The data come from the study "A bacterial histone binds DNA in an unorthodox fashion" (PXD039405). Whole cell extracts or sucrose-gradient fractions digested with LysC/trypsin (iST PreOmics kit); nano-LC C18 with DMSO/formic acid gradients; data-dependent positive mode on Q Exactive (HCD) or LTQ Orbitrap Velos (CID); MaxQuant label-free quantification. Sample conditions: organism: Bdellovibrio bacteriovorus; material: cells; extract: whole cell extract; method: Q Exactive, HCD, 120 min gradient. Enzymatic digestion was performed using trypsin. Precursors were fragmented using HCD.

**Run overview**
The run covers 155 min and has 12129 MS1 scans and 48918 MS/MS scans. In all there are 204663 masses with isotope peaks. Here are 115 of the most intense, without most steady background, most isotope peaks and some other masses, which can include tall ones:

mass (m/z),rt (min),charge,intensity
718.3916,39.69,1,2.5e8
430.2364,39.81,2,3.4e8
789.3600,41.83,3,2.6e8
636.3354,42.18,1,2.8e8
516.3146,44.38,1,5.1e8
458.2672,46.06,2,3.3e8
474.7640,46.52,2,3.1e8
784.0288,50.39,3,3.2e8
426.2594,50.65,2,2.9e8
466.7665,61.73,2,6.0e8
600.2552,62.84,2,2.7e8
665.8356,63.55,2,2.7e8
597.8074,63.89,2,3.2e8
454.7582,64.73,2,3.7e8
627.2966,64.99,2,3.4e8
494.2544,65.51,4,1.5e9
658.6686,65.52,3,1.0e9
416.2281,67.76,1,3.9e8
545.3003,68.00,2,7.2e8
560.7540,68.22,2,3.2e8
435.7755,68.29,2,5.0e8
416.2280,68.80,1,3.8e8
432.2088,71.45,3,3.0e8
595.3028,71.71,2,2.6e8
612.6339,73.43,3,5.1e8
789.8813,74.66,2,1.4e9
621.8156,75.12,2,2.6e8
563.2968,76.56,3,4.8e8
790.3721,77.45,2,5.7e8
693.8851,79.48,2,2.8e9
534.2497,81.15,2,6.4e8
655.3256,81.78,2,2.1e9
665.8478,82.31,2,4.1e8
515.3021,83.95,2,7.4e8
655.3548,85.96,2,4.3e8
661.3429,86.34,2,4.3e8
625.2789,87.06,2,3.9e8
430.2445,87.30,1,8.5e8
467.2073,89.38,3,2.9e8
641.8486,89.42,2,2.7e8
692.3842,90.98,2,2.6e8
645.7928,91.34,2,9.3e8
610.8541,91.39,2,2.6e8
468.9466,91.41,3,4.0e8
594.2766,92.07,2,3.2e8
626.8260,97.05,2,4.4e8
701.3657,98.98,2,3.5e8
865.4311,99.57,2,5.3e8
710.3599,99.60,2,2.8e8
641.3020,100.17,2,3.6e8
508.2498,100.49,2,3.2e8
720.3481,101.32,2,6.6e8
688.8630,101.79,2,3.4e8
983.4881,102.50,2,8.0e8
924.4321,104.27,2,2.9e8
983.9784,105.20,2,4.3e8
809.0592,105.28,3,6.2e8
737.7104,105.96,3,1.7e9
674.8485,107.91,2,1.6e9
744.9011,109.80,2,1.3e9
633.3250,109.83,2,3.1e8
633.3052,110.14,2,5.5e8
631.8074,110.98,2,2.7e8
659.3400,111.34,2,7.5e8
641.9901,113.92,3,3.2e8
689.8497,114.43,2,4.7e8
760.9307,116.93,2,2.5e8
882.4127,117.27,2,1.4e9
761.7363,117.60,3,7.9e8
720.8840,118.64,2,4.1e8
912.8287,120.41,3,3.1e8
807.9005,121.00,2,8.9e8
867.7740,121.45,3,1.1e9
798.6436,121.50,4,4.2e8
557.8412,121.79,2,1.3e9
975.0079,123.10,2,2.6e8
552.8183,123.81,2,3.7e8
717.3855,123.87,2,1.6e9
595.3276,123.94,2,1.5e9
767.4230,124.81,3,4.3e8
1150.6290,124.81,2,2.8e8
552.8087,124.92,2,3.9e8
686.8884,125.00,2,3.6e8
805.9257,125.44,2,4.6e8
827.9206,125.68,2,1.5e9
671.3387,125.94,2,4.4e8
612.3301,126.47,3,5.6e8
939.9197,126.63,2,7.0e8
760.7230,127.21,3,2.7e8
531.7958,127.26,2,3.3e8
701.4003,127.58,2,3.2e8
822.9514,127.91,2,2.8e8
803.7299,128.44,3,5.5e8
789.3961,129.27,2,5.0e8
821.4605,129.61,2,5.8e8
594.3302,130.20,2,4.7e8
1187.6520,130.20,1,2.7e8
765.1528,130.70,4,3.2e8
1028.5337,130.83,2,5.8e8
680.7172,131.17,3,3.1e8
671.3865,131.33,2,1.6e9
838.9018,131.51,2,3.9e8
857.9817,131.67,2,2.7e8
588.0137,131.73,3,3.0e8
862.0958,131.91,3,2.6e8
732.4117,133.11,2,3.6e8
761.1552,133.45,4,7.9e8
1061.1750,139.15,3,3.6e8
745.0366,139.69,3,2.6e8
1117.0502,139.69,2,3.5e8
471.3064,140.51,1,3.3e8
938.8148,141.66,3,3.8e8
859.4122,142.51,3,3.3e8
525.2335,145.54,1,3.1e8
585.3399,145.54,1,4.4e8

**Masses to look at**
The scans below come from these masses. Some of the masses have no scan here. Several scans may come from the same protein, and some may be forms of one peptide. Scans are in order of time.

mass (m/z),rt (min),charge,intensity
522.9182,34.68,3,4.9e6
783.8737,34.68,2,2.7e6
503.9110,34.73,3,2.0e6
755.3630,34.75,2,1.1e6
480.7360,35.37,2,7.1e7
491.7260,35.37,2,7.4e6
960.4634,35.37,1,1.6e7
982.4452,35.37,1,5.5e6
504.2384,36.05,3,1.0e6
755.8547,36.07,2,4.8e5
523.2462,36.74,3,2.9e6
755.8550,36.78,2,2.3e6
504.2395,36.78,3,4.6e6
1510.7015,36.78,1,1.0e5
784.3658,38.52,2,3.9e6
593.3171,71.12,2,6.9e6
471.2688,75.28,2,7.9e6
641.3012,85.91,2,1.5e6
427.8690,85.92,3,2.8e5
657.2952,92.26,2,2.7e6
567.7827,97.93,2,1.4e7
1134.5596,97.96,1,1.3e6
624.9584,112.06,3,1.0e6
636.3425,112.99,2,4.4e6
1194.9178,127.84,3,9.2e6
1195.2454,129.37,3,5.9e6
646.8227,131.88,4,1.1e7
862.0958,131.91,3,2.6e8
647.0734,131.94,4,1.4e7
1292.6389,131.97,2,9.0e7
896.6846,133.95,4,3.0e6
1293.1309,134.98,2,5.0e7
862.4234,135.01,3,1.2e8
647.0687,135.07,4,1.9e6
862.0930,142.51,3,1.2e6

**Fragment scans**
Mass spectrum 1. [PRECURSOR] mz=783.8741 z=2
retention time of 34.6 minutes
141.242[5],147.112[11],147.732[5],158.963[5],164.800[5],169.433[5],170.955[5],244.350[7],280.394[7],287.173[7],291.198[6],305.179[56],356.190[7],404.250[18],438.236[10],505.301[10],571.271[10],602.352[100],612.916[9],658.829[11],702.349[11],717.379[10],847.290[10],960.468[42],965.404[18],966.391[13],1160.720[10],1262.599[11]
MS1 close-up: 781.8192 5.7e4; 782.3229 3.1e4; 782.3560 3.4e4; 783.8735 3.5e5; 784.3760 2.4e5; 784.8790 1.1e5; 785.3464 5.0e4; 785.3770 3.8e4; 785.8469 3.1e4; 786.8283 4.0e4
Call: YSNGK[Carbamidomethyl]NEDPTVGTK (70%)
Source protein: Major outer membrane protein (Bd0427, Q6MQN4), if the peptide is right
Assignments: 147.112 is y1; 287.173 is y3-H2O; 305.179 is y3; 404.250 is y4; 505.301 is y5; 602.352 is y6; 658.829 is y12^2; 702.349 is y13^2; 717.379 is y7; 960.468 is y9; 965.404 is b8

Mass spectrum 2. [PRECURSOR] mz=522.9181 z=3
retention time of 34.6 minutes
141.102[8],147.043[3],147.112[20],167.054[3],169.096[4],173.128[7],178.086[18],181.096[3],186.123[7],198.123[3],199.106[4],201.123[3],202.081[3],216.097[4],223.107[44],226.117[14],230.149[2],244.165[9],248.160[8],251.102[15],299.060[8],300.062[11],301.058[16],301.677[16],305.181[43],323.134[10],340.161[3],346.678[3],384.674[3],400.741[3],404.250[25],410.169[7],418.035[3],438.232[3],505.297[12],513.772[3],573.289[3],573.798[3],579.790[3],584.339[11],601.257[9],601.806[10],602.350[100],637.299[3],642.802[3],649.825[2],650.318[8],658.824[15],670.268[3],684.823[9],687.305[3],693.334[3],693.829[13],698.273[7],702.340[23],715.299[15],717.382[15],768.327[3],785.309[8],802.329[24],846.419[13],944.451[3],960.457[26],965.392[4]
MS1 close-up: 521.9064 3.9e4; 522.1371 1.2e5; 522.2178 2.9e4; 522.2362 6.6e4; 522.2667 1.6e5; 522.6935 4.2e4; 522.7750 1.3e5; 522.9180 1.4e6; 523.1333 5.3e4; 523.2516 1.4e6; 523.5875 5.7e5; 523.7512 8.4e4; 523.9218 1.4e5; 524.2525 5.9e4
Call: YSNGK[Carbamidomethyl]NEDPTVGTK (90%)
Source protein: Major outer membrane protein (Bd0427, Q6MQN4)
Assignments: 147.112 is y1; 173.128 is internal TV-CO; 181.096 is internal PT-H2O; 199.106 is internal PT; 201.123 is internal TV; 202.081 is internal SN; 223.107 is a2; 230.149 is y2-H2O; 248.160 is y2; 251.102 is b2; 301.677 is y6^2; 305.181 is y3; 404.250 is y4; 505.297 is y5; 573.289 is y10^2; 584.339 is y6-H2O; 601.806 is y11^2; 602.350 is y6; 658.824 is y12^2; 693.334 is y13-H2O^2; 693.829 is y13-NH3^2; 702.340 is y13^2; 717.382 is y7; 846.419 is y8; 960.457 is y9; 965.392 is b8

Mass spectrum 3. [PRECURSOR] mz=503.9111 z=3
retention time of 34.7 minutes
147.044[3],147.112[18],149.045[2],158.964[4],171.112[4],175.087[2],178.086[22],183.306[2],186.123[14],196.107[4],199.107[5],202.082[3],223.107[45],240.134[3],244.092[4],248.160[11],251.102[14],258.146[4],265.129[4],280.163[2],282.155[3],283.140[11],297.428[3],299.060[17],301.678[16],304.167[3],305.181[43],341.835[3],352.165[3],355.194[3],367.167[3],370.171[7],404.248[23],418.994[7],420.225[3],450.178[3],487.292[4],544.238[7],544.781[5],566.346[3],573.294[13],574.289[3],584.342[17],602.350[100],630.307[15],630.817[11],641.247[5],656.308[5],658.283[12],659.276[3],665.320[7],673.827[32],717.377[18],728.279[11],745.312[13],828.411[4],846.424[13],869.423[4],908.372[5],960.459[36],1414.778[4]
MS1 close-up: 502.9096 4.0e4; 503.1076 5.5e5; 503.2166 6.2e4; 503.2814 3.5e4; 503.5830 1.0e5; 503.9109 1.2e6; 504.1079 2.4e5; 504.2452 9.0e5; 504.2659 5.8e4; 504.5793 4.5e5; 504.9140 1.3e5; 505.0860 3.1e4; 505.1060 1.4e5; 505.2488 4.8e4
Against scan 2, the neutral mass is about 57.02 Da lighter. Recurring here: scan 2's y2, y3, y4, y6, y6^2, y7, y8 and y9. Shifted by that mass, divided by the ion's charge: scan 2's b8 to 908.372, y10^2 to 544.781, y11^2 to 573.294, y12^2 to 630.307, y13^2 to 673.827.
Call: YSNGKNEDPTVGTK (99%)
Source protein: Major outer membrane protein (Bd0427, Q6MQN4)
Assignments: 147.112 is y1; 171.112 is internal PT-CO; 186.123 is internal GK; 199.107 is internal PT; 202.082 is internal SN; 223.107 is a2; 240.134 is internal TVG-H2O; 244.092 is internal NE; 248.160 is y2; 251.102 is b2; 258.146 is internal TVG; 301.678 is y6^2; 305.181 is y3; 355.194 is internal PTVG; 404.248 is y4; 544.781 is y10^2; 573.294 is y11^2; 584.342 is y6-H2O; 602.350 is y6; 630.307 is y12^2; 665.320 is y13-NH3^2; 673.827 is y13^2; 717.377 is y7; 828.411 is y8-H2O; 846.424 is y8; 908.372 is b8; 960.459 is y9

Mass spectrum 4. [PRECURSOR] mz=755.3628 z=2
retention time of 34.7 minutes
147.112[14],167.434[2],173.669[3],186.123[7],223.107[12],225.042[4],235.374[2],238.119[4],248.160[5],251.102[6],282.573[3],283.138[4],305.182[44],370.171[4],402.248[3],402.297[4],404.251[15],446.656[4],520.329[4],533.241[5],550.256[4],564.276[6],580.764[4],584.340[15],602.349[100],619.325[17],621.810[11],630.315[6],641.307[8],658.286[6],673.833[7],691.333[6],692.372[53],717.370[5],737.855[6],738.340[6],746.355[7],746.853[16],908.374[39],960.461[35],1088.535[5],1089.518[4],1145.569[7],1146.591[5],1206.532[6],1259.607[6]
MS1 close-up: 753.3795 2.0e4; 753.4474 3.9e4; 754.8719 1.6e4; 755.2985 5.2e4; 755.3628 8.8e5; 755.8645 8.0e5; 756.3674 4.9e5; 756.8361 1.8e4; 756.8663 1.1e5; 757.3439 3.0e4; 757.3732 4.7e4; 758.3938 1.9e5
The same neutral mass as scan 3, in a different charge state and at about the same time. Shared peaks include that scan's y2, y3, y4, y6, y7, y9, y12^2 and y13^2.
Call: YSNGKNEDPTVGTK (99%)
Source protein: Major outer membrane protein (Bd0427, Q6MQN4)
Assignments: 147.112 is y1; 186.123 is internal GK; 223.107 is a2; 248.160 is y2; 251.102 is b2; 305.182 is y3; 404.251 is y4; 533.241 is b5-NH3; 550.256 is b5; 584.340 is y6-H2O; 602.349 is y6; 621.810 is y12-NH3^2; 630.315 is y12^2; 673.833 is y13^2; 717.370 is y7; 746.355 is precursor-H2O^2; 746.853 is precursor-NH3^2; 908.374 is b8; 960.461 is y9; 1145.569 is y11; 1259.607 is y12

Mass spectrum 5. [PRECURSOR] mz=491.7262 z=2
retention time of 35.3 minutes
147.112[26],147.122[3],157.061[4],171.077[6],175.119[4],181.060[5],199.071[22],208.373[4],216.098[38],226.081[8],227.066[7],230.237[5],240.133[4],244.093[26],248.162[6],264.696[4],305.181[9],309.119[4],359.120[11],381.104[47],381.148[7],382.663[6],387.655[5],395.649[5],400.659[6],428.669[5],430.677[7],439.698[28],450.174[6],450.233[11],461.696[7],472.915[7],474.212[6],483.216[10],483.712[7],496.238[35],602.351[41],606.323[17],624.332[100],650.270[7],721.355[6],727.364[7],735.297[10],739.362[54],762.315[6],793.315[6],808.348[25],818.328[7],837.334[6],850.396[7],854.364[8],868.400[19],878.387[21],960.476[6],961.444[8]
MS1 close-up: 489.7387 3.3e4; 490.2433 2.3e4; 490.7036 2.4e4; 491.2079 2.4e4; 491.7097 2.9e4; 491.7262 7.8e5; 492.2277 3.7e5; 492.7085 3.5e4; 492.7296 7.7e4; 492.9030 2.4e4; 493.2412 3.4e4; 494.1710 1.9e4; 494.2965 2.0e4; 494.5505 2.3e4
Compared with scan 4, the neutral mass is about 527.27 Da lighter. The peaks in common include that scan's y1, y2, y3 and y6. Moved by the same mass: scan 4's b8 to 381.104 (b3 here).
Call: NEDPTVGTK with a sodium ion in place of a proton (+21.982 Da) (unlocalised) (90%)
Source protein: Major outer membrane protein (Bd0427, Q6MQN4)
Assignments: 147.112 is y1; 216.098 is a2; 226.081 is b2-H2O; 227.066 is b2-NH3; 244.093 is b2; 248.162 is y2; 305.181 is y3; 381.104 is b3; 483.216 is precursor-NH3^2; 602.351 is y6; 721.355 is y7-H2O; 735.297 is b7; 739.362 is y7; 818.328 is b8-H2O; 850.396 is y8-H2O; 868.400 is y8

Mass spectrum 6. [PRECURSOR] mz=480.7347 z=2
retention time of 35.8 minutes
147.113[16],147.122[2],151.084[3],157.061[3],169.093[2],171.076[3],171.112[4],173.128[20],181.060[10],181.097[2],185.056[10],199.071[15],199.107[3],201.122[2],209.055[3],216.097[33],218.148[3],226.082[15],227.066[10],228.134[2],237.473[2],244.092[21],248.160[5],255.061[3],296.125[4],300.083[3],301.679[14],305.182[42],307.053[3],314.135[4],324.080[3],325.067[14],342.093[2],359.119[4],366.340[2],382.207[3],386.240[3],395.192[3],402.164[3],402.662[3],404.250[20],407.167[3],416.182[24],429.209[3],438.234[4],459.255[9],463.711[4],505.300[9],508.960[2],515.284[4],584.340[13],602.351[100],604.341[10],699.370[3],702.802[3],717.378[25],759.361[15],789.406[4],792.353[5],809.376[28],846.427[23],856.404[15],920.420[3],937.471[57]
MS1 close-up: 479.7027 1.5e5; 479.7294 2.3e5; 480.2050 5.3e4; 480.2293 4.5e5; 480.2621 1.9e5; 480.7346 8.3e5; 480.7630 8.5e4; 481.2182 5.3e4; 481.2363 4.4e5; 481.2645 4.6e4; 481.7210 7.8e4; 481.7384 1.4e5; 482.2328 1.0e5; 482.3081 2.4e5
Against scan 5, this peptide measures about 21.98 Da lighter. The peaks in common include that scan's b2, y1, y2, y3 and y6. Moved by the same mass: scan 5's b3 to 359.119, y7 to 717.378, y8 to 846.427.
Call: NEDPTVGTK (99%)
Source protein: Major outer membrane protein (Bd0427, Q6MQN4)
Assignments: 147.113 is y1; 171.112 is internal PT-CO; 173.128 is internal TV-CO; 181.097 is internal PT-H2O; 199.107 is internal PT; 201.122 is internal TV; 216.097 is a2; 226.082 is b2-H2O; 227.066 is b2-NH3; 244.092 is b2; 248.160 is y2; 296.125 is internal DPT-H2O; 301.679 is y6^2; 305.182 is y3; 314.135 is internal DPT; 342.093 is b3-NH3; 359.119 is b3; 386.240 is y4-H2O; 404.250 is y4; 505.300 is y5; 584.340 is y6-H2O; 602.351 is y6; 699.370 is y7-H2O; 717.378 is y7; 846.427 is y8

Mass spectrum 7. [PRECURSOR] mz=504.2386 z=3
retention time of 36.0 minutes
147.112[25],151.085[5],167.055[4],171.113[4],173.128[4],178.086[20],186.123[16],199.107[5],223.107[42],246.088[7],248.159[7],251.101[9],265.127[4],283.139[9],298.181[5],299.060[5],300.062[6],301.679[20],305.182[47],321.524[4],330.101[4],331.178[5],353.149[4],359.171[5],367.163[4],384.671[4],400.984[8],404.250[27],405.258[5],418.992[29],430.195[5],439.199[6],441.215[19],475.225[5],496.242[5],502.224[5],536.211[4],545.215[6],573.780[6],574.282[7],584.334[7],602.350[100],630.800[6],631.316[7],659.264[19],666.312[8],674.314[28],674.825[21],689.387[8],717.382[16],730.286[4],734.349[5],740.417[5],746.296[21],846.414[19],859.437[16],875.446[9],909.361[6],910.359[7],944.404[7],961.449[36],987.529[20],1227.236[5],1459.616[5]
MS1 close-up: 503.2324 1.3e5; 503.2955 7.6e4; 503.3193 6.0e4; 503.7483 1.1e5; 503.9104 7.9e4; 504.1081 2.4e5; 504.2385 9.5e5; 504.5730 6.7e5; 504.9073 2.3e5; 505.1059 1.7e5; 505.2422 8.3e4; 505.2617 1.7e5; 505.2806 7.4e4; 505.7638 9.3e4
Compared with scan 3, the neutral mass is about 0.98 Da heavier. Shared peaks include scan 3's y1, y2, y3, y4, y6, y6^2, y7 and y8. Moved by the same mass, divided by the ion's charge: that scan's b8 to 909.361, y9 to 961.449, y11^2 to 573.780, y12^2 to 630.800, y13^2 to 674.314.
Call: YSNGKN[Deamidated]EDPTVGTK (90%); alternatively YSN[Deamidated]GKNEDPTVGTK (10%)
Source protein: Major outer membrane protein (Bd0427, Q6MQN4)
Assignments (first sequence): 147.112 is y1; 171.113 is internal PT-CO; 186.123 is internal GK; 199.107 is internal PT; 223.107 is a2; 248.159 is y2; 251.101 is b2; 301.679 is y6^2; 305.182 is y3; 404.250 is y4; 430.195 is internal GKN[Deamidated]E; 573.780 is y11^2; 574.282 is y11^2 iso1; 584.334 is y6-H2O; 602.350 is y6; 630.800 is y12^2; 674.314 is y13^2; 717.382 is y7; 846.414 is y8; 909.361 is b8; 944.404 is y9-NH3; 961.449 is y9

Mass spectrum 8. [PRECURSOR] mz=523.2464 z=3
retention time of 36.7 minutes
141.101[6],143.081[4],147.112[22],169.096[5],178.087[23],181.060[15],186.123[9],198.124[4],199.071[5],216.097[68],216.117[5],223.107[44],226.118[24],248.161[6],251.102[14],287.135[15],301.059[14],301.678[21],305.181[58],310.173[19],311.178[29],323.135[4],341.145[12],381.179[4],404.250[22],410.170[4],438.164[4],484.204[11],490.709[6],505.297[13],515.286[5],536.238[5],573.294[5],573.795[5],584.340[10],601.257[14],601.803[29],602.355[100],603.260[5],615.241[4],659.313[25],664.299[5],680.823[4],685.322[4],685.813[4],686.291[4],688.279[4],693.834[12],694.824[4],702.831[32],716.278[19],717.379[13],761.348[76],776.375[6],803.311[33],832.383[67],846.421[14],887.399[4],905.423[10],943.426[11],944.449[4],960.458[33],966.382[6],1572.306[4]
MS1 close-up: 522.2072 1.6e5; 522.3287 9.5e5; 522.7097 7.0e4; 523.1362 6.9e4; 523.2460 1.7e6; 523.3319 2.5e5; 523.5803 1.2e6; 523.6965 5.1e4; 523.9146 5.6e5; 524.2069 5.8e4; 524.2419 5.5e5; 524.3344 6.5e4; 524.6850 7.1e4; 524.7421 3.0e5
Relative to scan 2, the neutral mass is about 0.98 Da heavier. Shared peaks include that scan's y3, y4, y5, y6, y6^2, y7, y8 and y9. Shifted by that mass, divided by the ion's charge: scan 2's b8 to 966.382, y10^2 to 573.795, y12^2 to 659.313, y13^2 to 702.831.
Call: YSNGK[Carboxymethyl]NEDPTVGTK (65%)
Source protein: Major outer membrane protein (Bd0427, Q6MQN4), if the peptide is right
Assignments: 147.112 is y1; 223.107 is a2; 248.161 is y2; 251.102 is b2; 301.678 is y6^2; 305.181 is y3; 404.250 is y4; 505.297 is y5; 573.795 is y10^2; 584.340 is y6-H2O; 602.355 is y6; 659.313 is y12^2; 693.834 is y13-H2O^2; 702.831 is y13^2; 717.379 is y7; 846.421 is y8; 943.426 is y9-NH3; 960.458 is y9; 966.382 is b8

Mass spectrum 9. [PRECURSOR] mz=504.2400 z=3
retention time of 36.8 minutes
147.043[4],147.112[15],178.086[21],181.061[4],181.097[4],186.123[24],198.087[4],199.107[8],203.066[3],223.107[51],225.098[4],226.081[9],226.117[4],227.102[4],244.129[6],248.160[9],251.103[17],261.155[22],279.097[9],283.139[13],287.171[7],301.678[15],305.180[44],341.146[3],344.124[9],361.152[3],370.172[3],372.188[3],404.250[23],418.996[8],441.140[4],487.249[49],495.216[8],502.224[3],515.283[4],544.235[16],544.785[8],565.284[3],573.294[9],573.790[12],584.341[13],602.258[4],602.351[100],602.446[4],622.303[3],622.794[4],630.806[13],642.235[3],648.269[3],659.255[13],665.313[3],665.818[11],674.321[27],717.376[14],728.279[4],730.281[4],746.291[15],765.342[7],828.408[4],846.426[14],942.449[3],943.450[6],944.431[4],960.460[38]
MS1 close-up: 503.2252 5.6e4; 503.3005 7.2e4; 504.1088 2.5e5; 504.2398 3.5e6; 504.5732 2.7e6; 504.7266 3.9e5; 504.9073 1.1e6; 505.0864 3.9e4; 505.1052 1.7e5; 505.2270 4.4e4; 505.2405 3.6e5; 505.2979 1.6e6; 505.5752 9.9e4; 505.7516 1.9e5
Same precursor as scan 7. A modification may sit on another residue here, which would move the fragments between the two sites. Recurring here: that scan's y3, y4, y6, y6^2, y7, y8, y12^2 and y13^2.
Call: YSN[Deamidated]GKNEDPTVGTK (98%)
Source protein: Major outer membrane protein (Bd0427, Q6MQN4)
Assignments: 147.112 is y1; 181.097 is internal PT-H2O; 186.123 is internal GK; 199.107 is internal PT; 203.066 is internal SN[Deamidated]; 223.107 is a2; 248.160 is y2; 251.103 is b2; 287.171 is y3-H2O; 301.678 is y6^2; 305.180 is y3; 372.188 is internal KNE; 404.250 is y4; 544.785 is y10^2; 573.294 is y11^2; 584.341 is y6-H2O; 602.351 is y6; 630.806 is y12^2; 665.313 is y13-H2O^2; 674.321 is y13^2; 717.376 is y7; 828.408 is y8-H2O; 846.426 is y8; 942.449 is y9-H2O; 960.460 is y9

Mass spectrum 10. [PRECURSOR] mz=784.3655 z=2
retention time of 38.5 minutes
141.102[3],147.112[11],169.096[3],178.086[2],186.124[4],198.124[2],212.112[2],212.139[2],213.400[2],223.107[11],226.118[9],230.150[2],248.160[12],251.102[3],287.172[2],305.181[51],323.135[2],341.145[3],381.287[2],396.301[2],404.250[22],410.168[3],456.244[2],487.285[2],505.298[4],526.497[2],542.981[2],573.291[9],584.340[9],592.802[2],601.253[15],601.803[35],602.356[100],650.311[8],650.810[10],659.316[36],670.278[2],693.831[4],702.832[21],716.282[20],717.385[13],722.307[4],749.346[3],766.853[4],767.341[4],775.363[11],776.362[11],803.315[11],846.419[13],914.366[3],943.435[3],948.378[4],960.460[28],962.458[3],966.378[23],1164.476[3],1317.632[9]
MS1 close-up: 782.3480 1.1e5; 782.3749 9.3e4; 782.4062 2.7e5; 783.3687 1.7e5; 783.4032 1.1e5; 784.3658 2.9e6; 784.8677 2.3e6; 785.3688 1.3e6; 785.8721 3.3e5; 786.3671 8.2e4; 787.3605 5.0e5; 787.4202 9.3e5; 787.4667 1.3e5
Relative to scan 2, the neutral mass is about 0.98 Da heavier. Shared peaks include scan 2's y2, y3, y4, y5, y6, y7, y8 and y9. Shifted by that mass, divided by the ion's charge: that scan's b8 to 966.378, y12^2 to 659.316, y13^2 to 702.832.
Call: YSNGK[Carboxymethyl]NEDPTVGTK (55%)
Source protein: Major outer membrane protein (Bd0427, Q6MQN4), if the peptide is right
Assignments: 147.112 is y1; 223.107 is a2; 230.150 is y2-H2O; 248.160 is y2; 251.102 is b2; 287.172 is y3-H2O; 305.181 is y3; 404.250 is y4; 456.244 is internal PTVGT; 487.285 is y5-H2O; 505.298 is y5; 584.340 is y6-H2O; 602.356 is y6; 650.311 is y12-H2O^2; 650.810 is y12-NH3^2; 659.316 is y12^2; 693.831 is y13-H2O^2; 702.832 is y13^2; 717.385 is y7; 722.307 is b6; 775.363 is precursor-H2O^2; 846.419 is y8; 943.435 is y9-NH3; 948.378 is b8-H2O; 960.460 is y9; 966.378 is b8; 1164.476 is b10; 1317.632 is y12

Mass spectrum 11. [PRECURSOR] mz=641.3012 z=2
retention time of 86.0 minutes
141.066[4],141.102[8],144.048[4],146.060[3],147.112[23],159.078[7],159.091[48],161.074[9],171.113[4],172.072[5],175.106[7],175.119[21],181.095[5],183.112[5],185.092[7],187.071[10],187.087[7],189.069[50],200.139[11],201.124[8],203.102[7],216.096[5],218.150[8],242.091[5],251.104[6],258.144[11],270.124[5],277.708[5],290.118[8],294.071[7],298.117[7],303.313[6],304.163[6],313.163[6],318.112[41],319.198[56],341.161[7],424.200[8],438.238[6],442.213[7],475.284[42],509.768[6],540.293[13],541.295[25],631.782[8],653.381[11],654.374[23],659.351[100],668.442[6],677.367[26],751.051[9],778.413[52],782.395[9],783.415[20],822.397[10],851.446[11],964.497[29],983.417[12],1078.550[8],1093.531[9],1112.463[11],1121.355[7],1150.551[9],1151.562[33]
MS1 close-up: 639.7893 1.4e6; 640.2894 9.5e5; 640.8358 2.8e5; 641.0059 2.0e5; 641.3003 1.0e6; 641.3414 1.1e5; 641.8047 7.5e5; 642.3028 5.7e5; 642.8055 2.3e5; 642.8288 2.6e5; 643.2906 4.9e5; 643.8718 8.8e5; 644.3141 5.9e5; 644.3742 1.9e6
Call: MGEWTW[Oxidation]GVTAK (90%)
Source protein: Major outer membrane protein (Bd0427, Q6MQN4)
Assignments: 147.112 is y1; 159.078 is internal GE-CO; 159.091 is imm(W); 161.074 is a2; 187.071 is internal GE; 189.069 is b2; 200.139 is y2-H2O; 201.124 is y2-NH3; 218.150 is y2; 258.144 is internal GVT; 290.118 is a3; 318.112 is b3; 319.198 is y3; 475.284 is y5; 659.351 is y6-H2O; 677.367 is y6; 778.413 is y7; 964.497 is y8; 1093.531 is y9; 1150.551 is y10

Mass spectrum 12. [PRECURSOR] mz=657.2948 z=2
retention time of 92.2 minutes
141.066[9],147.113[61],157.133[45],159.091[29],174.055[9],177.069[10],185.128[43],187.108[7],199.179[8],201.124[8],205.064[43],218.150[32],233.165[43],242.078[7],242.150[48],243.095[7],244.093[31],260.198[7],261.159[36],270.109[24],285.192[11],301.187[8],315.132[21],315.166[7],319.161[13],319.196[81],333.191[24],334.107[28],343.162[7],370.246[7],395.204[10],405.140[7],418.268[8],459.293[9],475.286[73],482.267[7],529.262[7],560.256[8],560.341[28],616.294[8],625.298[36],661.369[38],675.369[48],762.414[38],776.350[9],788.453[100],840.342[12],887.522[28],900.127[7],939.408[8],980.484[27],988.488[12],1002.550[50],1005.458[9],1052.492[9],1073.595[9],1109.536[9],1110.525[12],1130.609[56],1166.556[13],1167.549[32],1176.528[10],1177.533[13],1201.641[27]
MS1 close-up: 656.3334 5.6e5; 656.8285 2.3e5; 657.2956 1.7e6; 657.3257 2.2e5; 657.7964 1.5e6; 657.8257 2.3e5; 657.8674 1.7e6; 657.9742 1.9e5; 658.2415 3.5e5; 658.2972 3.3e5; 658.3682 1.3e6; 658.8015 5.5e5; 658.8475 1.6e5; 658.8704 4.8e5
Relative to scan 11, the neutral mass is about 31.99 Da heavier. Shared peaks include scan 11's y1, y2, y3 and y5.
Call: M[Oxidation]GEW[Dioxidation]TWGVTAK (90%)
Source protein: Major outer membrane protein (Bd0427, Q6MQN4)
Assignments: 141.066 is b2-CH4SO; 147.113 is y1; 159.091 is imm(W); 177.069 is a2; 201.124 is y2-NH3; 205.064 is b2; 218.150 is y2; 270.109 is b3-CH4SO; 301.187 is y3-H2O; 319.196 is y3; 334.107 is b3; 405.140 is internal GEW[Dioxidation]; 418.268 is y4; 475.286 is y5; 625.298 is precursor-CH4SO^2; 661.369 is y6; 762.414 is y7; 980.484 is y8; 1109.536 is y9; 1166.556 is y10

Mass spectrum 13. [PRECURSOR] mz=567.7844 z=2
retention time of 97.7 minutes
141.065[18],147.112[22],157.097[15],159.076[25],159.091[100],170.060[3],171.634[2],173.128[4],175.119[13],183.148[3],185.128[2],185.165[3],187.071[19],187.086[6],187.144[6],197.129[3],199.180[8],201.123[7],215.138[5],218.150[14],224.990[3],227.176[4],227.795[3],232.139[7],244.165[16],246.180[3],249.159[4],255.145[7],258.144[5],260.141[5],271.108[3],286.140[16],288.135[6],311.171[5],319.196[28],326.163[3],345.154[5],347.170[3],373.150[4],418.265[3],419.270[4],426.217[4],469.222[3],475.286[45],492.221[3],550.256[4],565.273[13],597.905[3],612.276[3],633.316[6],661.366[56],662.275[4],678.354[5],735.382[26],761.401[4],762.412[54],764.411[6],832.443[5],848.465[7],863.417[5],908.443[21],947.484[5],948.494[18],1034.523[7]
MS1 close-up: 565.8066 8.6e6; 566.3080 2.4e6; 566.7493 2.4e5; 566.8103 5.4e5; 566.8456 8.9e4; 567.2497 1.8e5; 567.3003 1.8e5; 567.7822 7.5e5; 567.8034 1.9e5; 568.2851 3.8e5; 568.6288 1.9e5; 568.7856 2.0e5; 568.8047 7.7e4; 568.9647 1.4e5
Against scan 11, the neutral mass is about 147.03 Da lighter. Shared peaks include scan 11's y1, y2, y3 and y5.
Call: GEWTWGVTAK (99%)
Source protein: Major outer membrane protein (Bd0427, Q6MQN4)
Assignments: 147.112 is y1; 157.097 is internal GV; 159.076 is a2; 159.091 is imm(W); 187.071 is b2; 201.123 is y2-NH3; 218.150 is y2; 258.144 is internal GVT; 260.141 is internal WT-CO; 288.135 is internal WT; 319.196 is y3; 345.154 is a3; 373.150 is b3; 418.265 is y4; 475.286 is y5; 661.366 is y6; 762.412 is y7; 948.494 is y8

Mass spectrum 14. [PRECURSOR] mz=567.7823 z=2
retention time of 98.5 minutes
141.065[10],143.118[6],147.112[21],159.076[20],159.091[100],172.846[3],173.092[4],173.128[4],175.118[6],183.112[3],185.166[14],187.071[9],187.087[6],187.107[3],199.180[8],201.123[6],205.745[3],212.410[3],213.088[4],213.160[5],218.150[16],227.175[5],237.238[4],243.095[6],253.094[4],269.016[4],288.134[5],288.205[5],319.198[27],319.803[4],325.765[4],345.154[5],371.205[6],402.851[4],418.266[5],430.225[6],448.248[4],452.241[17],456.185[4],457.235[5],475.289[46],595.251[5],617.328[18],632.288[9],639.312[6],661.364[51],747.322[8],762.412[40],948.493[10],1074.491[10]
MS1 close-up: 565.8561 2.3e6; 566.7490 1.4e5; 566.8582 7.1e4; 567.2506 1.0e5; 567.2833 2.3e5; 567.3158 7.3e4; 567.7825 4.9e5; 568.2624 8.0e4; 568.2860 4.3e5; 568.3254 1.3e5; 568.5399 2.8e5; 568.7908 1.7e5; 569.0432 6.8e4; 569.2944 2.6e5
The same precursor as scan 13. Recurring here: that scan's y1, y2, y3, y4, y5, y6, y7 and y8.
Call: GEWTWGVTAK (99%)
Source protein: Major outer membrane protein (Bd0427, Q6MQN4)
Assignments: 147.112 is y1; 159.076 is a2; 159.091 is imm(W); 173.092 is internal TA; 187.071 is b2; 201.123 is y2-NH3; 218.150 is y2; 288.134 is internal WT; 319.198 is y3; 345.154 is a3; 418.266 is y4; 456.185 is b4-H2O; 475.289 is y5; 661.364 is y6; 762.412 is y7; 948.493 is y8

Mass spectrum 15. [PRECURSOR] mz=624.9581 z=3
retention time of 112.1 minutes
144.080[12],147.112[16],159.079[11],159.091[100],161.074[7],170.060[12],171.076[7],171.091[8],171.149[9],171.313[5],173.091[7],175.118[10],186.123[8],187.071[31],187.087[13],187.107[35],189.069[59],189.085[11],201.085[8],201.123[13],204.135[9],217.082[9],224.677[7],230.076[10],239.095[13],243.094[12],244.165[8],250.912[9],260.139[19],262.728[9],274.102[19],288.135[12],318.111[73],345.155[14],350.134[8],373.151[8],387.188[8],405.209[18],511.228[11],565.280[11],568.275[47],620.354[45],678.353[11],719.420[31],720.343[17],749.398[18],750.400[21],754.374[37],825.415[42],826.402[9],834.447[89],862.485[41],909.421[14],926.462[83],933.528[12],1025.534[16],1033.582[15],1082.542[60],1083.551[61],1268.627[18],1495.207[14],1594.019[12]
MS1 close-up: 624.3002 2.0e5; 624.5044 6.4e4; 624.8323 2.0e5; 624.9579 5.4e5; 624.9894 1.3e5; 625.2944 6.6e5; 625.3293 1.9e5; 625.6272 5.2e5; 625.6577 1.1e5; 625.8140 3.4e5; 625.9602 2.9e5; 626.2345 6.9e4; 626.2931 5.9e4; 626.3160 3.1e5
Against scan 11, this peptide measures about 591.26 Da heavier. Shared peaks include that scan's b2, b3 and y1. Moved by the same mass: that scan's y6 to 1268.627 (y11 here).
Call: MGEWTWGVTAK[Carboxymethyl]YSNGK (75%)
Source protein: Major outer membrane protein (Bd0427, Q6MQN4), if the peptide is right
Assignments: 147.112 is y1; 159.091 is imm(W); 161.074 is a2; 173.091 is internal TA; 186.123 is y2-H2O; 187.071 is internal GE; 187.107 is y2-NH3; 189.069 is b2; 201.123 is internal VT; 204.135 is y2; 260.139 is internal WT-CO; 288.135 is internal WT; 318.111 is b3; 345.155 is internal TWG; 373.151 is internal GEW; 405.209 is y4; 568.275 is y5; 754.374 is y6; 825.415 is y7; 909.421 is y8-NH3; 926.462 is y8; 1025.534 is y9; 1082.542 is y10; 1083.551 is y10 iso1; 1268.627 is y11

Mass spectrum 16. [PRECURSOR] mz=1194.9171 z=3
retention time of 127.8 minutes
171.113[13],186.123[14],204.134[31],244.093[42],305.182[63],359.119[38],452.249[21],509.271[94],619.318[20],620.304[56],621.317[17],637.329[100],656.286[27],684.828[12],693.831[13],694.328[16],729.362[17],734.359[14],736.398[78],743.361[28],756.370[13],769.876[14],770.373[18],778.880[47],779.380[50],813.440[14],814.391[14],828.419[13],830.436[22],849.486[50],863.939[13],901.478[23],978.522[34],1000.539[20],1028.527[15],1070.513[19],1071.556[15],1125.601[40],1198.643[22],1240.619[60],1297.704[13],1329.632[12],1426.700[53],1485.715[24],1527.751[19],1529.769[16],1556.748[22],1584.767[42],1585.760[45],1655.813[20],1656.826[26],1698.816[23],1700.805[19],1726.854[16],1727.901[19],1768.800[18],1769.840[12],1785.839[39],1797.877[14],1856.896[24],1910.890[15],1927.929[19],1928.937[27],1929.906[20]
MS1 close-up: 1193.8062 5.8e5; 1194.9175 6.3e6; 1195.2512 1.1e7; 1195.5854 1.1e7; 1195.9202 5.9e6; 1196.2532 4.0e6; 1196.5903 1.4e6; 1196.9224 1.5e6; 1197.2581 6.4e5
Call: NEDPTVGTK[Carbamidomethyl]ATSAGVAVAASNGTWDFELVQGFTGK (70%)
Source protein: Major outer membrane protein (Bd0427, Q6MQN4), if the peptide is right
Assignments: 171.113 is internal VA; 186.123 is y2-H2O; 204.134 is y2; 244.093 is b2; 305.182 is y3; 359.119 is b3; 452.249 is y4; 509.271 is y5; 619.318 is y6-H2O; 620.304 is y6-NH3; 637.329 is y6; 656.286 is b6; 684.828 is b14-H2O^2; 693.831 is b14^2; 694.328 is b14^2 iso1; 734.359 is b15-H2O^2; 736.398 is y7; 743.361 is b15^2; 769.876 is b16-H2O^2; 770.373 is b16-NH3^2; 778.880 is b16^2; 779.380 is b16^2 iso1; 828.419 is b17^2; 849.486 is y8; 863.939 is b18^2; 978.522 is y9; 1070.513 is b10; 1125.601 is y10; 1240.619 is y11; 1329.632 is b13; 1426.700 is y12; 1485.715 is b15; 1527.751 is y13; 1556.748 is b16; 1584.767 is y14; 1585.760 is y14 iso1; 1655.813 is b17; 1656.826 is b17 iso1; 1698.816 is y15; 1726.854 is b18; 1768.800 is y16-NH3; 1785.839 is y16; 1797.877 is b19; 1856.896 is y17; 1910.890 is y18-NH3; 1927.929 is y18; 1928.937 is y18 iso1

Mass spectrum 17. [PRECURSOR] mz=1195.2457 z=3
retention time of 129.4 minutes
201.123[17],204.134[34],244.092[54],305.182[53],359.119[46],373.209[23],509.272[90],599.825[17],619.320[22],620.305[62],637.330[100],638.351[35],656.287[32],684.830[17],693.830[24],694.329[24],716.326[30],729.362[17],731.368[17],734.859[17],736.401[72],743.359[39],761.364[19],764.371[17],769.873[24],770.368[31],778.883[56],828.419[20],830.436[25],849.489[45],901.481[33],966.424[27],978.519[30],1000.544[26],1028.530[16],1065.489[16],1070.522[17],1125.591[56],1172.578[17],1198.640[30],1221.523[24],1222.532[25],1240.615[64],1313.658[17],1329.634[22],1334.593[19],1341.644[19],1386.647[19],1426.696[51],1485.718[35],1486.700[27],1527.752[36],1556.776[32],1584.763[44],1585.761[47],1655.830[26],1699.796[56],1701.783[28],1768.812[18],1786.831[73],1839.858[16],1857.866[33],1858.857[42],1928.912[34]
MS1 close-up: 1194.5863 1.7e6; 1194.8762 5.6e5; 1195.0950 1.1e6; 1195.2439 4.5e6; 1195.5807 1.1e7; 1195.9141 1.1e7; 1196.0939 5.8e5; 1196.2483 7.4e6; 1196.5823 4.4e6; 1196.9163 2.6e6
Call: NEDPTVGTK[Carboxymethyl]ATSAGVAVAASNGTWDFELVQGFTGK (60%)
Source protein: Major outer membrane protein (Bd0427, Q6MQN4), if the peptide is right
Assignments: 201.123 is internal TV; 204.134 is y2; 244.092 is b2; 305.182 is y3; 359.119 is b3; 509.272 is y5; 619.320 is y6-H2O; 620.305 is y6-NH3; 637.330 is y6; 656.287 is b6; 694.329 is b14^2; 736.401 is y7; 764.371 is y13^2; 770.368 is b16-H2O^2; 849.489 is y8; 978.519 is y9; 1070.522 is b23-H2O^2; 1125.591 is y10; 1240.615 is y11; 1426.696 is y12; 1486.700 is b15; 1527.752 is y13; 1584.763 is y14; 1585.761 is y14 iso1; 1768.812 is y16-NH3; 1839.858 is y17-NH3

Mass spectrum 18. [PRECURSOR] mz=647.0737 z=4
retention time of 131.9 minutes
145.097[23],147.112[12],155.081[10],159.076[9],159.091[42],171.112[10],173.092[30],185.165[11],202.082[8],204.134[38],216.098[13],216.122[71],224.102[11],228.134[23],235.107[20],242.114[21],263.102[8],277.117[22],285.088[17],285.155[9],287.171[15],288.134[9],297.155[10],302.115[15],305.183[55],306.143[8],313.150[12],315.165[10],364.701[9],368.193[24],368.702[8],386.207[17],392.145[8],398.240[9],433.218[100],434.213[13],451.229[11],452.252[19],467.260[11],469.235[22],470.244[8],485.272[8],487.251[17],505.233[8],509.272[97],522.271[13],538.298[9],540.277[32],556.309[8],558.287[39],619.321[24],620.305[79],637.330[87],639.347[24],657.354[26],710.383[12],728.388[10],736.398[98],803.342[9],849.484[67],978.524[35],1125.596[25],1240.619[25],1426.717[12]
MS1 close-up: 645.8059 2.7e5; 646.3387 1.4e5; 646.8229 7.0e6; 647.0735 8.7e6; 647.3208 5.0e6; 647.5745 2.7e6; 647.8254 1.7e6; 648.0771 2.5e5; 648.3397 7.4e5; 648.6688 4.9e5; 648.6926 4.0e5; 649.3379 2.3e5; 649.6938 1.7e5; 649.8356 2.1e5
Call: ATSAGVAVAASNGTWDFELVQGFTGK isolated at M+1 (95%)
Source protein: Major outer membrane protein (Bd0427, Q6MQN4)
Assignments: 145.097 is a2; 147.112 is y1; 155.081 is b2-H2O; 159.076 is internal SA; 159.091 is imm(W); 171.112 is internal VA; 173.092 is b2; 202.082 is internal SN; 204.134 is y2; 216.098 is internal SAG; 228.134 is internal VQ; 235.107 is internal DF-CO; 242.114 is b3-H2O; 263.102 is internal DF; 277.117 is internal FE; 285.155 is internal VQG; 287.171 is y3-H2O; 288.134 is internal TW; 302.115 is internal WD; 305.183 is y3; 306.143 is internal GFT; 313.150 is b4-H2O; 315.165 is internal SAGV; 368.702 is y7^2; 392.145 is internal DFE; 398.240 is internal LVQG; 452.252 is y4; 469.235 is b6-H2O; 487.251 is b6; 505.233 is internal DFEL; 509.272 is y5; 540.277 is b7-H2O; 558.287 is b7; 619.321 is y6-H2O; 620.305 is y6-NH3; 637.330 is y6; 639.347 is b8-H2O; 657.354 is b8; 710.383 is b9-H2O; 728.388 is b9; 736.398 is y7; 849.484 is y8; 978.524 is y9; 1125.596 is y10; 1240.619 is y11

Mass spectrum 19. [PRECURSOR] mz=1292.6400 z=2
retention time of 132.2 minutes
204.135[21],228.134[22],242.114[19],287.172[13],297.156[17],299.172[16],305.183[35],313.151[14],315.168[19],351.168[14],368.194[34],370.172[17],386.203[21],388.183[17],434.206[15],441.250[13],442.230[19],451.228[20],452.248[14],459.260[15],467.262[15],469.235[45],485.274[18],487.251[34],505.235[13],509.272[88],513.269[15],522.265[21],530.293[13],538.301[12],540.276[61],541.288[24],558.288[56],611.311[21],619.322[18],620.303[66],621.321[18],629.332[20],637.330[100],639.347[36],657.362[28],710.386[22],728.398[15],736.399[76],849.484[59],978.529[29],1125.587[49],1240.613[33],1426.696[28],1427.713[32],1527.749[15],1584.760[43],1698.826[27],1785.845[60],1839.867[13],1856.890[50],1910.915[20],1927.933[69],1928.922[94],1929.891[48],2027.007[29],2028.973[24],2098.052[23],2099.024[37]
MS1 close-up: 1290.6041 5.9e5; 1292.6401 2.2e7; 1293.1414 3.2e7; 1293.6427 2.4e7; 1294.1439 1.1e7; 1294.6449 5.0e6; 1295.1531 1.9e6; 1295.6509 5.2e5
Call: ATSAGVAVAASNGTWDFELVQGFTGK (99%)
Source protein: Major outer membrane protein (Bd0427, Q6MQN4)
Assignments: 204.135 is y2; 228.134 is internal VQ; 242.114 is b3-H2O; 287.172 is y3-H2O; 299.172 is internal AGVA; 305.183 is y3; 313.151 is b4-H2O; 315.168 is internal SAGV; 370.172 is b5-H2O; 388.183 is b5; 434.206 is internal QGFT; 452.248 is y4; 459.260 is a6; 469.235 is b6-H2O; 487.251 is b6; 509.272 is y5; 530.293 is a7; 540.276 is b7-H2O; 558.288 is b7; 619.322 is y6-H2O; 620.303 is y6-NH3; 637.330 is y6; 639.347 is b8-H2O; 657.362 is b8; 710.386 is b9-H2O; 728.398 is b9; 736.399 is y7; 849.484 is y8; 978.529 is y9; 1125.587 is y10; 1240.613 is y11; 1426.696 is y12; 1527.749 is y13; 1584.760 is y14; 1698.826 is y15; 1785.845 is y16; 1839.867 is y17-NH3; 1856.890 is y17; 1910.915 is y18-NH3; 1927.933 is y18; 1928.922 is y18 iso1; 2027.007 is y19; 2098.052 is y20

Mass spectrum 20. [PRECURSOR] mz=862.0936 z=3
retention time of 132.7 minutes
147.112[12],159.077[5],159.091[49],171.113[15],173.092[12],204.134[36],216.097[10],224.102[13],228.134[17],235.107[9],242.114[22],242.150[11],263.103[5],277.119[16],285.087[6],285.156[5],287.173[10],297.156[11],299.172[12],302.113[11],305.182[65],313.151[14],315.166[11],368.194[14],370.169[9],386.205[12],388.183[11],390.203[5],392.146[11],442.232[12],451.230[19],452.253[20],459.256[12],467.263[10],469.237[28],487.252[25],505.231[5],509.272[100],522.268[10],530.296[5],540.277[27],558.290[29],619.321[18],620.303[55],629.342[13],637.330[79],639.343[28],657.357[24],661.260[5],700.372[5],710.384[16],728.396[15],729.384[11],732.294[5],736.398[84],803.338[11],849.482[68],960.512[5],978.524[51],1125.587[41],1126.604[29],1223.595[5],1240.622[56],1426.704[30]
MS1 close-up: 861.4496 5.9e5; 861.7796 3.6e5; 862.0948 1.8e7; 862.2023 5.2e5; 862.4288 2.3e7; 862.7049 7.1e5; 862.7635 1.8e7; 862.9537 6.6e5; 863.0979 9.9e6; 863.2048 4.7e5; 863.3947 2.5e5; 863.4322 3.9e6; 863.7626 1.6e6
Same neutral mass as scan 19, at another charge and at about the same time. Recurring here: that scan's y5, y6, y7, y8, y9, y10, y11 and y12.
Call: ATSAGVAVAASNGTWDFELVQGFTGK (99%)
Source protein: Major outer membrane protein (Bd0427, Q6MQN4)
Assignments: 147.112 is y1; 159.077 is internal SA; 159.091 is imm(W); 171.113 is internal VA; 173.092 is b2; 204.134 is y2; 216.097 is internal SAG; 228.134 is internal VQ; 235.107 is internal DF-CO; 242.114 is b3-H2O; 242.150 is internal AVA; 263.103 is internal DF; 277.119 is internal FE; 285.156 is internal VQG; 287.173 is y3-H2O; 299.172 is internal AGVA; 302.113 is internal WD; 305.182 is y3; 313.151 is b4-H2O; 315.166 is internal SAGV; 370.169 is b5-H2O; 388.183 is b5; 390.203 is internal FEL; 392.146 is internal DFE; 452.253 is y4; 459.256 is a6; 469.237 is b6-H2O; 487.252 is b6; 505.231 is internal DFEL; 509.272 is y5; 530.296 is a7; 540.277 is b7-H2O; 558.290 is b7; 619.321 is y6-H2O; 620.303 is y6-NH3; 637.330 is y6; 639.343 is b8-H2O; 657.357 is b8; 710.384 is b9-H2O; 728.396 is b9; 736.398 is y7; 849.482 is y8; 960.512 is y9-H2O; 978.524 is y9; 1125.587 is y10; 1223.595 is y11-NH3; 1240.622 is y11; 1426.704 is y12

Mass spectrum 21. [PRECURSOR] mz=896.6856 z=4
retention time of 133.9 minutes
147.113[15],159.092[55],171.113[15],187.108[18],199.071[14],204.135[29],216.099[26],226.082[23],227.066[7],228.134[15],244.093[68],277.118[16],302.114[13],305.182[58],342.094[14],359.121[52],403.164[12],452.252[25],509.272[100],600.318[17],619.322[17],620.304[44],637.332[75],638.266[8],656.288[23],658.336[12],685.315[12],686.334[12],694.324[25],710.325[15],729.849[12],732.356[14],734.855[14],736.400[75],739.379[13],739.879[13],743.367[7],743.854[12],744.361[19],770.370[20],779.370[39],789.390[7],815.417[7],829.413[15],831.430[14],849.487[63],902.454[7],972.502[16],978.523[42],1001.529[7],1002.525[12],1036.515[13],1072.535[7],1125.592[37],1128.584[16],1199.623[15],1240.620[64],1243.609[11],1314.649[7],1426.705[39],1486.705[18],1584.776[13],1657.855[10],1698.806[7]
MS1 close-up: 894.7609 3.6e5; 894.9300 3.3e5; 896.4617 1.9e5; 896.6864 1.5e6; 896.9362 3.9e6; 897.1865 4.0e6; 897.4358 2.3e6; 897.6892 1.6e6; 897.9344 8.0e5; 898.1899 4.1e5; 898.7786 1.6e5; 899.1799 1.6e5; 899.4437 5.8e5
Relative to scan 19, this peptide measures about 999.45 Da heavier. The peaks in common include that scan's y7, y8, y9, y10, y11, y12, y14 and y15. Moved by the same mass: that scan's b6 to 1486.705 (b15 here).
Call: NEDPTVGTK[Carboxymethyl]ATSAGVAVAASNGTWDFELVQGFTGK (65%)
Source protein: Major outer membrane protein (Bd0427, Q6MQN4), if the peptide is right
Assignments: 147.113 is y1; 159.092 is imm(W); 171.113 is internal VA; 187.108 is y2-NH3; 204.135 is y2; 216.099 is a2; 226.082 is b2-H2O; 227.066 is b2-NH3; 228.134 is internal VQ; 244.093 is b2; 277.118 is internal FE; 302.114 is internal WD; 305.182 is y3; 342.094 is b3-NH3; 359.121 is b3; 403.164 is internal TWD; 452.252 is y4; 509.272 is y5; 619.322 is y6-H2O; 620.304 is y6-NH3; 637.332 is y6; 656.288 is b6; 685.315 is b14-H2O^2; 694.324 is b14^2; 734.855 is b15-H2O^2; 736.400 is y7; 743.854 is b15^2; 744.361 is b15^2 iso1; 770.370 is b16-H2O^2; 779.370 is b16^2; 849.487 is y8; 978.523 is y9; 1125.592 is y10; 1240.620 is y11; 1426.705 is y12; 1486.705 is b15; 1584.776 is y14; 1698.806 is y15

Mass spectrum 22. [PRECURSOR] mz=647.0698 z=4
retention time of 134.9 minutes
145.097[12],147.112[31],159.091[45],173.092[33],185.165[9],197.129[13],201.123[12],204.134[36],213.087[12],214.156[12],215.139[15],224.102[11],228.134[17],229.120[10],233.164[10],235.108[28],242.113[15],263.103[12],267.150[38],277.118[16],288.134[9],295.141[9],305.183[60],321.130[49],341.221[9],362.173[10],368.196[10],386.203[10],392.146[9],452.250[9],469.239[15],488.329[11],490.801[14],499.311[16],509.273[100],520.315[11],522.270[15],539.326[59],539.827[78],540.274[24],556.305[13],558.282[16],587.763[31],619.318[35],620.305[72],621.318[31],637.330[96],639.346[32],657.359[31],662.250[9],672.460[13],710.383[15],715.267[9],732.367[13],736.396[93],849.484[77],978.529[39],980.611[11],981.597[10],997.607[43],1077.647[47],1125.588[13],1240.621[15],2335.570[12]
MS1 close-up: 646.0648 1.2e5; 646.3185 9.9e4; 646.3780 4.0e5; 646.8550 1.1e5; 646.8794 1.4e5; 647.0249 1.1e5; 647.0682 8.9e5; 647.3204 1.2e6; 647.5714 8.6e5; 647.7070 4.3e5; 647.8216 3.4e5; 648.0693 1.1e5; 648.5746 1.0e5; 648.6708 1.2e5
Against scan 19, the neutral mass is about 0.98 Da heavier. Shared peaks include scan 19's y4, y5, y6, y7, y8, y9, y10 and y11.
Call: ATSAGVAVAASN[Deamidated]GTWDFELVQGFTGK (85%)
Source protein: Major outer membrane protein (Bd0427, Q6MQN4)
Assignments: 145.097 is a2; 147.112 is y1; 159.091 is imm(W); 173.092 is b2; 204.134 is y2; 228.134 is internal VQ; 235.108 is internal DF-CO; 242.113 is b3-H2O; 263.103 is internal DF; 277.118 is internal FE; 288.134 is internal TW; 305.183 is y3; 341.221 is internal LVQ; 392.146 is internal DFE; 452.250 is y4; 469.239 is b6-H2O; 509.273 is y5; 540.274 is b7-H2O; 558.282 is b7; 619.318 is y6-H2O; 620.305 is y6-NH3; 637.330 is y6; 639.346 is b8-H2O; 657.359 is b8; 710.383 is b9-H2O; 736.396 is y7; 849.484 is y8; 978.529 is y9; 1125.588 is y10; 1240.621 is y11

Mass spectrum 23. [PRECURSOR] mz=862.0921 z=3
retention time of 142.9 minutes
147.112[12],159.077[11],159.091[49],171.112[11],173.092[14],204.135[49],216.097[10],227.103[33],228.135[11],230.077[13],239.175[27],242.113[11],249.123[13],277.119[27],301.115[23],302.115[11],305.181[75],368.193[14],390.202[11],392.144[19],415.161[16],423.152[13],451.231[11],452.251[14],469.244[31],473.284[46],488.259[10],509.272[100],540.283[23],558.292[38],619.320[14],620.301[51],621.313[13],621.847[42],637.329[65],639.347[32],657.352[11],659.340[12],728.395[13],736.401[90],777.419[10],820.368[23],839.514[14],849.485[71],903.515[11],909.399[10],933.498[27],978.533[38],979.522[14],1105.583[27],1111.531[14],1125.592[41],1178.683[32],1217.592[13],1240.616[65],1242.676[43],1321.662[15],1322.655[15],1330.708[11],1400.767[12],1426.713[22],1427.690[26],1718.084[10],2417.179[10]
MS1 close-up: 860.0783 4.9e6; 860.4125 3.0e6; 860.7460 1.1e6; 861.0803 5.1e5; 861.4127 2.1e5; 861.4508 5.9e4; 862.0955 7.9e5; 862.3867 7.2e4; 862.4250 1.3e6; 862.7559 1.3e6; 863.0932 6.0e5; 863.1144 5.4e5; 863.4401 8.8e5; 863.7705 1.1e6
The same precursor as scan 20, but 10 min later. Recurring here: that scan's y5, y6, y7, y8, y9, y10, y11 and y12.
Call: ATSAGVAVAASNGTWDFELVQGFTGK (99%)
Source protein: Major outer membrane protein (Bd0427, Q6MQN4)
Assignments: 147.112 is y1; 159.077 is internal SA; 159.091 is imm(W); 171.112 is internal VA; 173.092 is b2; 204.135 is y2; 216.097 is internal SAG; 228.135 is internal VQ; 242.113 is b3-H2O; 249.123 is internal FT; 277.119 is internal FE; 302.115 is internal WD; 305.181 is y3; 390.202 is internal FEL; 392.144 is internal DFE; 452.251 is y4; 469.244 is b6-H2O; 509.272 is y5; 540.283 is b7-H2O; 558.292 is b7; 619.320 is y6-H2O; 620.301 is y6-NH3; 637.329 is y6; 639.347 is b8-H2O; 657.352 is b8; 728.395 is b9; 736.401 is y7; 849.485 is y8; 978.533 is y9; 1125.592 is y10; 1240.616 is y11; 1426.713 is y12

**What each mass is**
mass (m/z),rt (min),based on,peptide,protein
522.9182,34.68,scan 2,YSNGK[Carbamidomethyl]NEDPTVGTK,Major outer membrane protein (Q6MQN4)
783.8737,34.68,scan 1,YSNGK[Carbamidomethyl]NEDPTVGTK (uncertain),"Major outer membrane protein (Q6MQN4), if the peptide is right"
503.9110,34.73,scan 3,YSNGKNEDPTVGTK,Major outer membrane protein (Q6MQN4)
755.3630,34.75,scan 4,YSNGKNEDPTVGTK,Major outer membrane protein (Q6MQN4)
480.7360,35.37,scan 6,NEDPTVGTK,Major outer membrane protein (Q6MQN4)
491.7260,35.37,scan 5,NEDPTVGTK with a sodium ion in place of a proton (+21.982 Da); the site is not settled,Major outer membrane protein (Q6MQN4)
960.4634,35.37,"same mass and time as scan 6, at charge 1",NEDPTVGTK,Major outer membrane protein (Q6MQN4)
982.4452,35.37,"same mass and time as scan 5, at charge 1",NEDPTVGTK + a sodium ion in place of a proton (+21.982 Da) (site open),Major outer membrane protein (Q6MQN4)
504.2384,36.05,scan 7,YSNGKN[Deamidated]EDPTVGTK (site uncertain),Major outer membrane protein (Q6MQN4)
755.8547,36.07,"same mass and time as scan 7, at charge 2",YSNGKN[Deamidated]EDPTVGTK (site uncertain),Major outer membrane protein (Q6MQN4)
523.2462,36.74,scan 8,YSNGK[Carboxymethyl]NEDPTVGTK (uncertain),"Major outer membrane protein (Q6MQN4), if the peptide is right"
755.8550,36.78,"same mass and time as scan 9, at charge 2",YSN[Deamidated]GKNEDPTVGTK,Major outer membrane protein (Q6MQN4)
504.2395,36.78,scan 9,YSN[Deamidated]GKNEDPTVGTK,Major outer membrane protein (Q6MQN4)
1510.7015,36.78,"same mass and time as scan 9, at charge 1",YSN[Deamidated]GKNEDPTVGTK,Major outer membrane protein (Q6MQN4)
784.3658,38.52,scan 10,YSNGK[Carboxymethyl]NEDPTVGTK (uncertain),"Major outer membrane protein (Q6MQN4), if the peptide is right"
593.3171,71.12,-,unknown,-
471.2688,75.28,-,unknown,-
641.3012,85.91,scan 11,MGEWTW[Oxidation]GVTAK,Major outer membrane protein (Q6MQN4)
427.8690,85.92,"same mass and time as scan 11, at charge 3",MGEWTW[Oxidation]GVTAK,Major outer membrane protein (Q6MQN4)
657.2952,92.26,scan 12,M[Oxidation]GEW[Dioxidation]TWGVTAK,Major outer membrane protein (Q6MQN4)
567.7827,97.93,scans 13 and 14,GEWTWGVTAK,Major outer membrane protein (Q6MQN4)
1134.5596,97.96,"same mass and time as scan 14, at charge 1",GEWTWGVTAK,Major outer membrane protein (Q6MQN4)
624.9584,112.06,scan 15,MGEWTWGVTAK[Carboxymethyl]YSNGK (uncertain),"Major outer membrane protein (Q6MQN4), if the peptide is right"
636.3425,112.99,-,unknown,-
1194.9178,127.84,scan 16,NEDPTVGTK[Carbamidomethyl]ATSAGVAVAASNGTWDFELVQGFTGK (uncertain),"Major outer membrane protein (Q6MQN4), if the peptide is right"
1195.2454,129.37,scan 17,NEDPTVGTK[Carboxymethyl]ATSAGVAVAASNGTWDFELVQGFTGK (uncertain),"Major outer membrane protein (Q6MQN4), if the peptide is right"
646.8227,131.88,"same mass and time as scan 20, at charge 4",ATSAGVAVAASNGTWDFELVQGFTGK,Major outer membrane protein (Q6MQN4)
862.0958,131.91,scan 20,ATSAGVAVAASNGTWDFELVQGFTGK,Major outer membrane protein (Q6MQN4)
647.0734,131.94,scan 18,ATSAGVAVAASNGTWDFELVQGFTGK isolated at M+1,Major outer membrane protein (Q6MQN4)
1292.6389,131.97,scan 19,ATSAGVAVAASNGTWDFELVQGFTGK,Major outer membrane protein (Q6MQN4)
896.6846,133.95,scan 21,NEDPTVGTK[Carboxymethyl]ATSAGVAVAASNGTWDFELVQGFTGK (uncertain),"Major outer membrane protein (Q6MQN4), if the peptide is right"
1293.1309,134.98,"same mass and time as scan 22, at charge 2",ATSAGVAVAASN[Deamidated]GTWDFELVQGFTGK,Major outer membrane protein (Q6MQN4)
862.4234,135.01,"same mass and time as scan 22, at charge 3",ATSAGVAVAASN[Deamidated]GTWDFELVQGFTGK,Major outer membrane protein (Q6MQN4)
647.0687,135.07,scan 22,ATSAGVAVAASN[Deamidated]GTWDFELVQGFTGK,Major outer membrane protein (Q6MQN4)
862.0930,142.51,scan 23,ATSAGVAVAASNGTWDFELVQGFTGK,Major outer membrane protein (Q6MQN4)

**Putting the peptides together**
- Scans 2, 3, 4, 5, 6, 7, 9, 11, 12, 13, 14, 18, 19, 20, 22 and 23: 5 peptides of Major outer membrane protein (Bd0427, Q6MQN4). These scans cover residues 125-175 of its 353 residues. Scans 1, 8, 10, 15, 16, 17 and 21 may belong here too.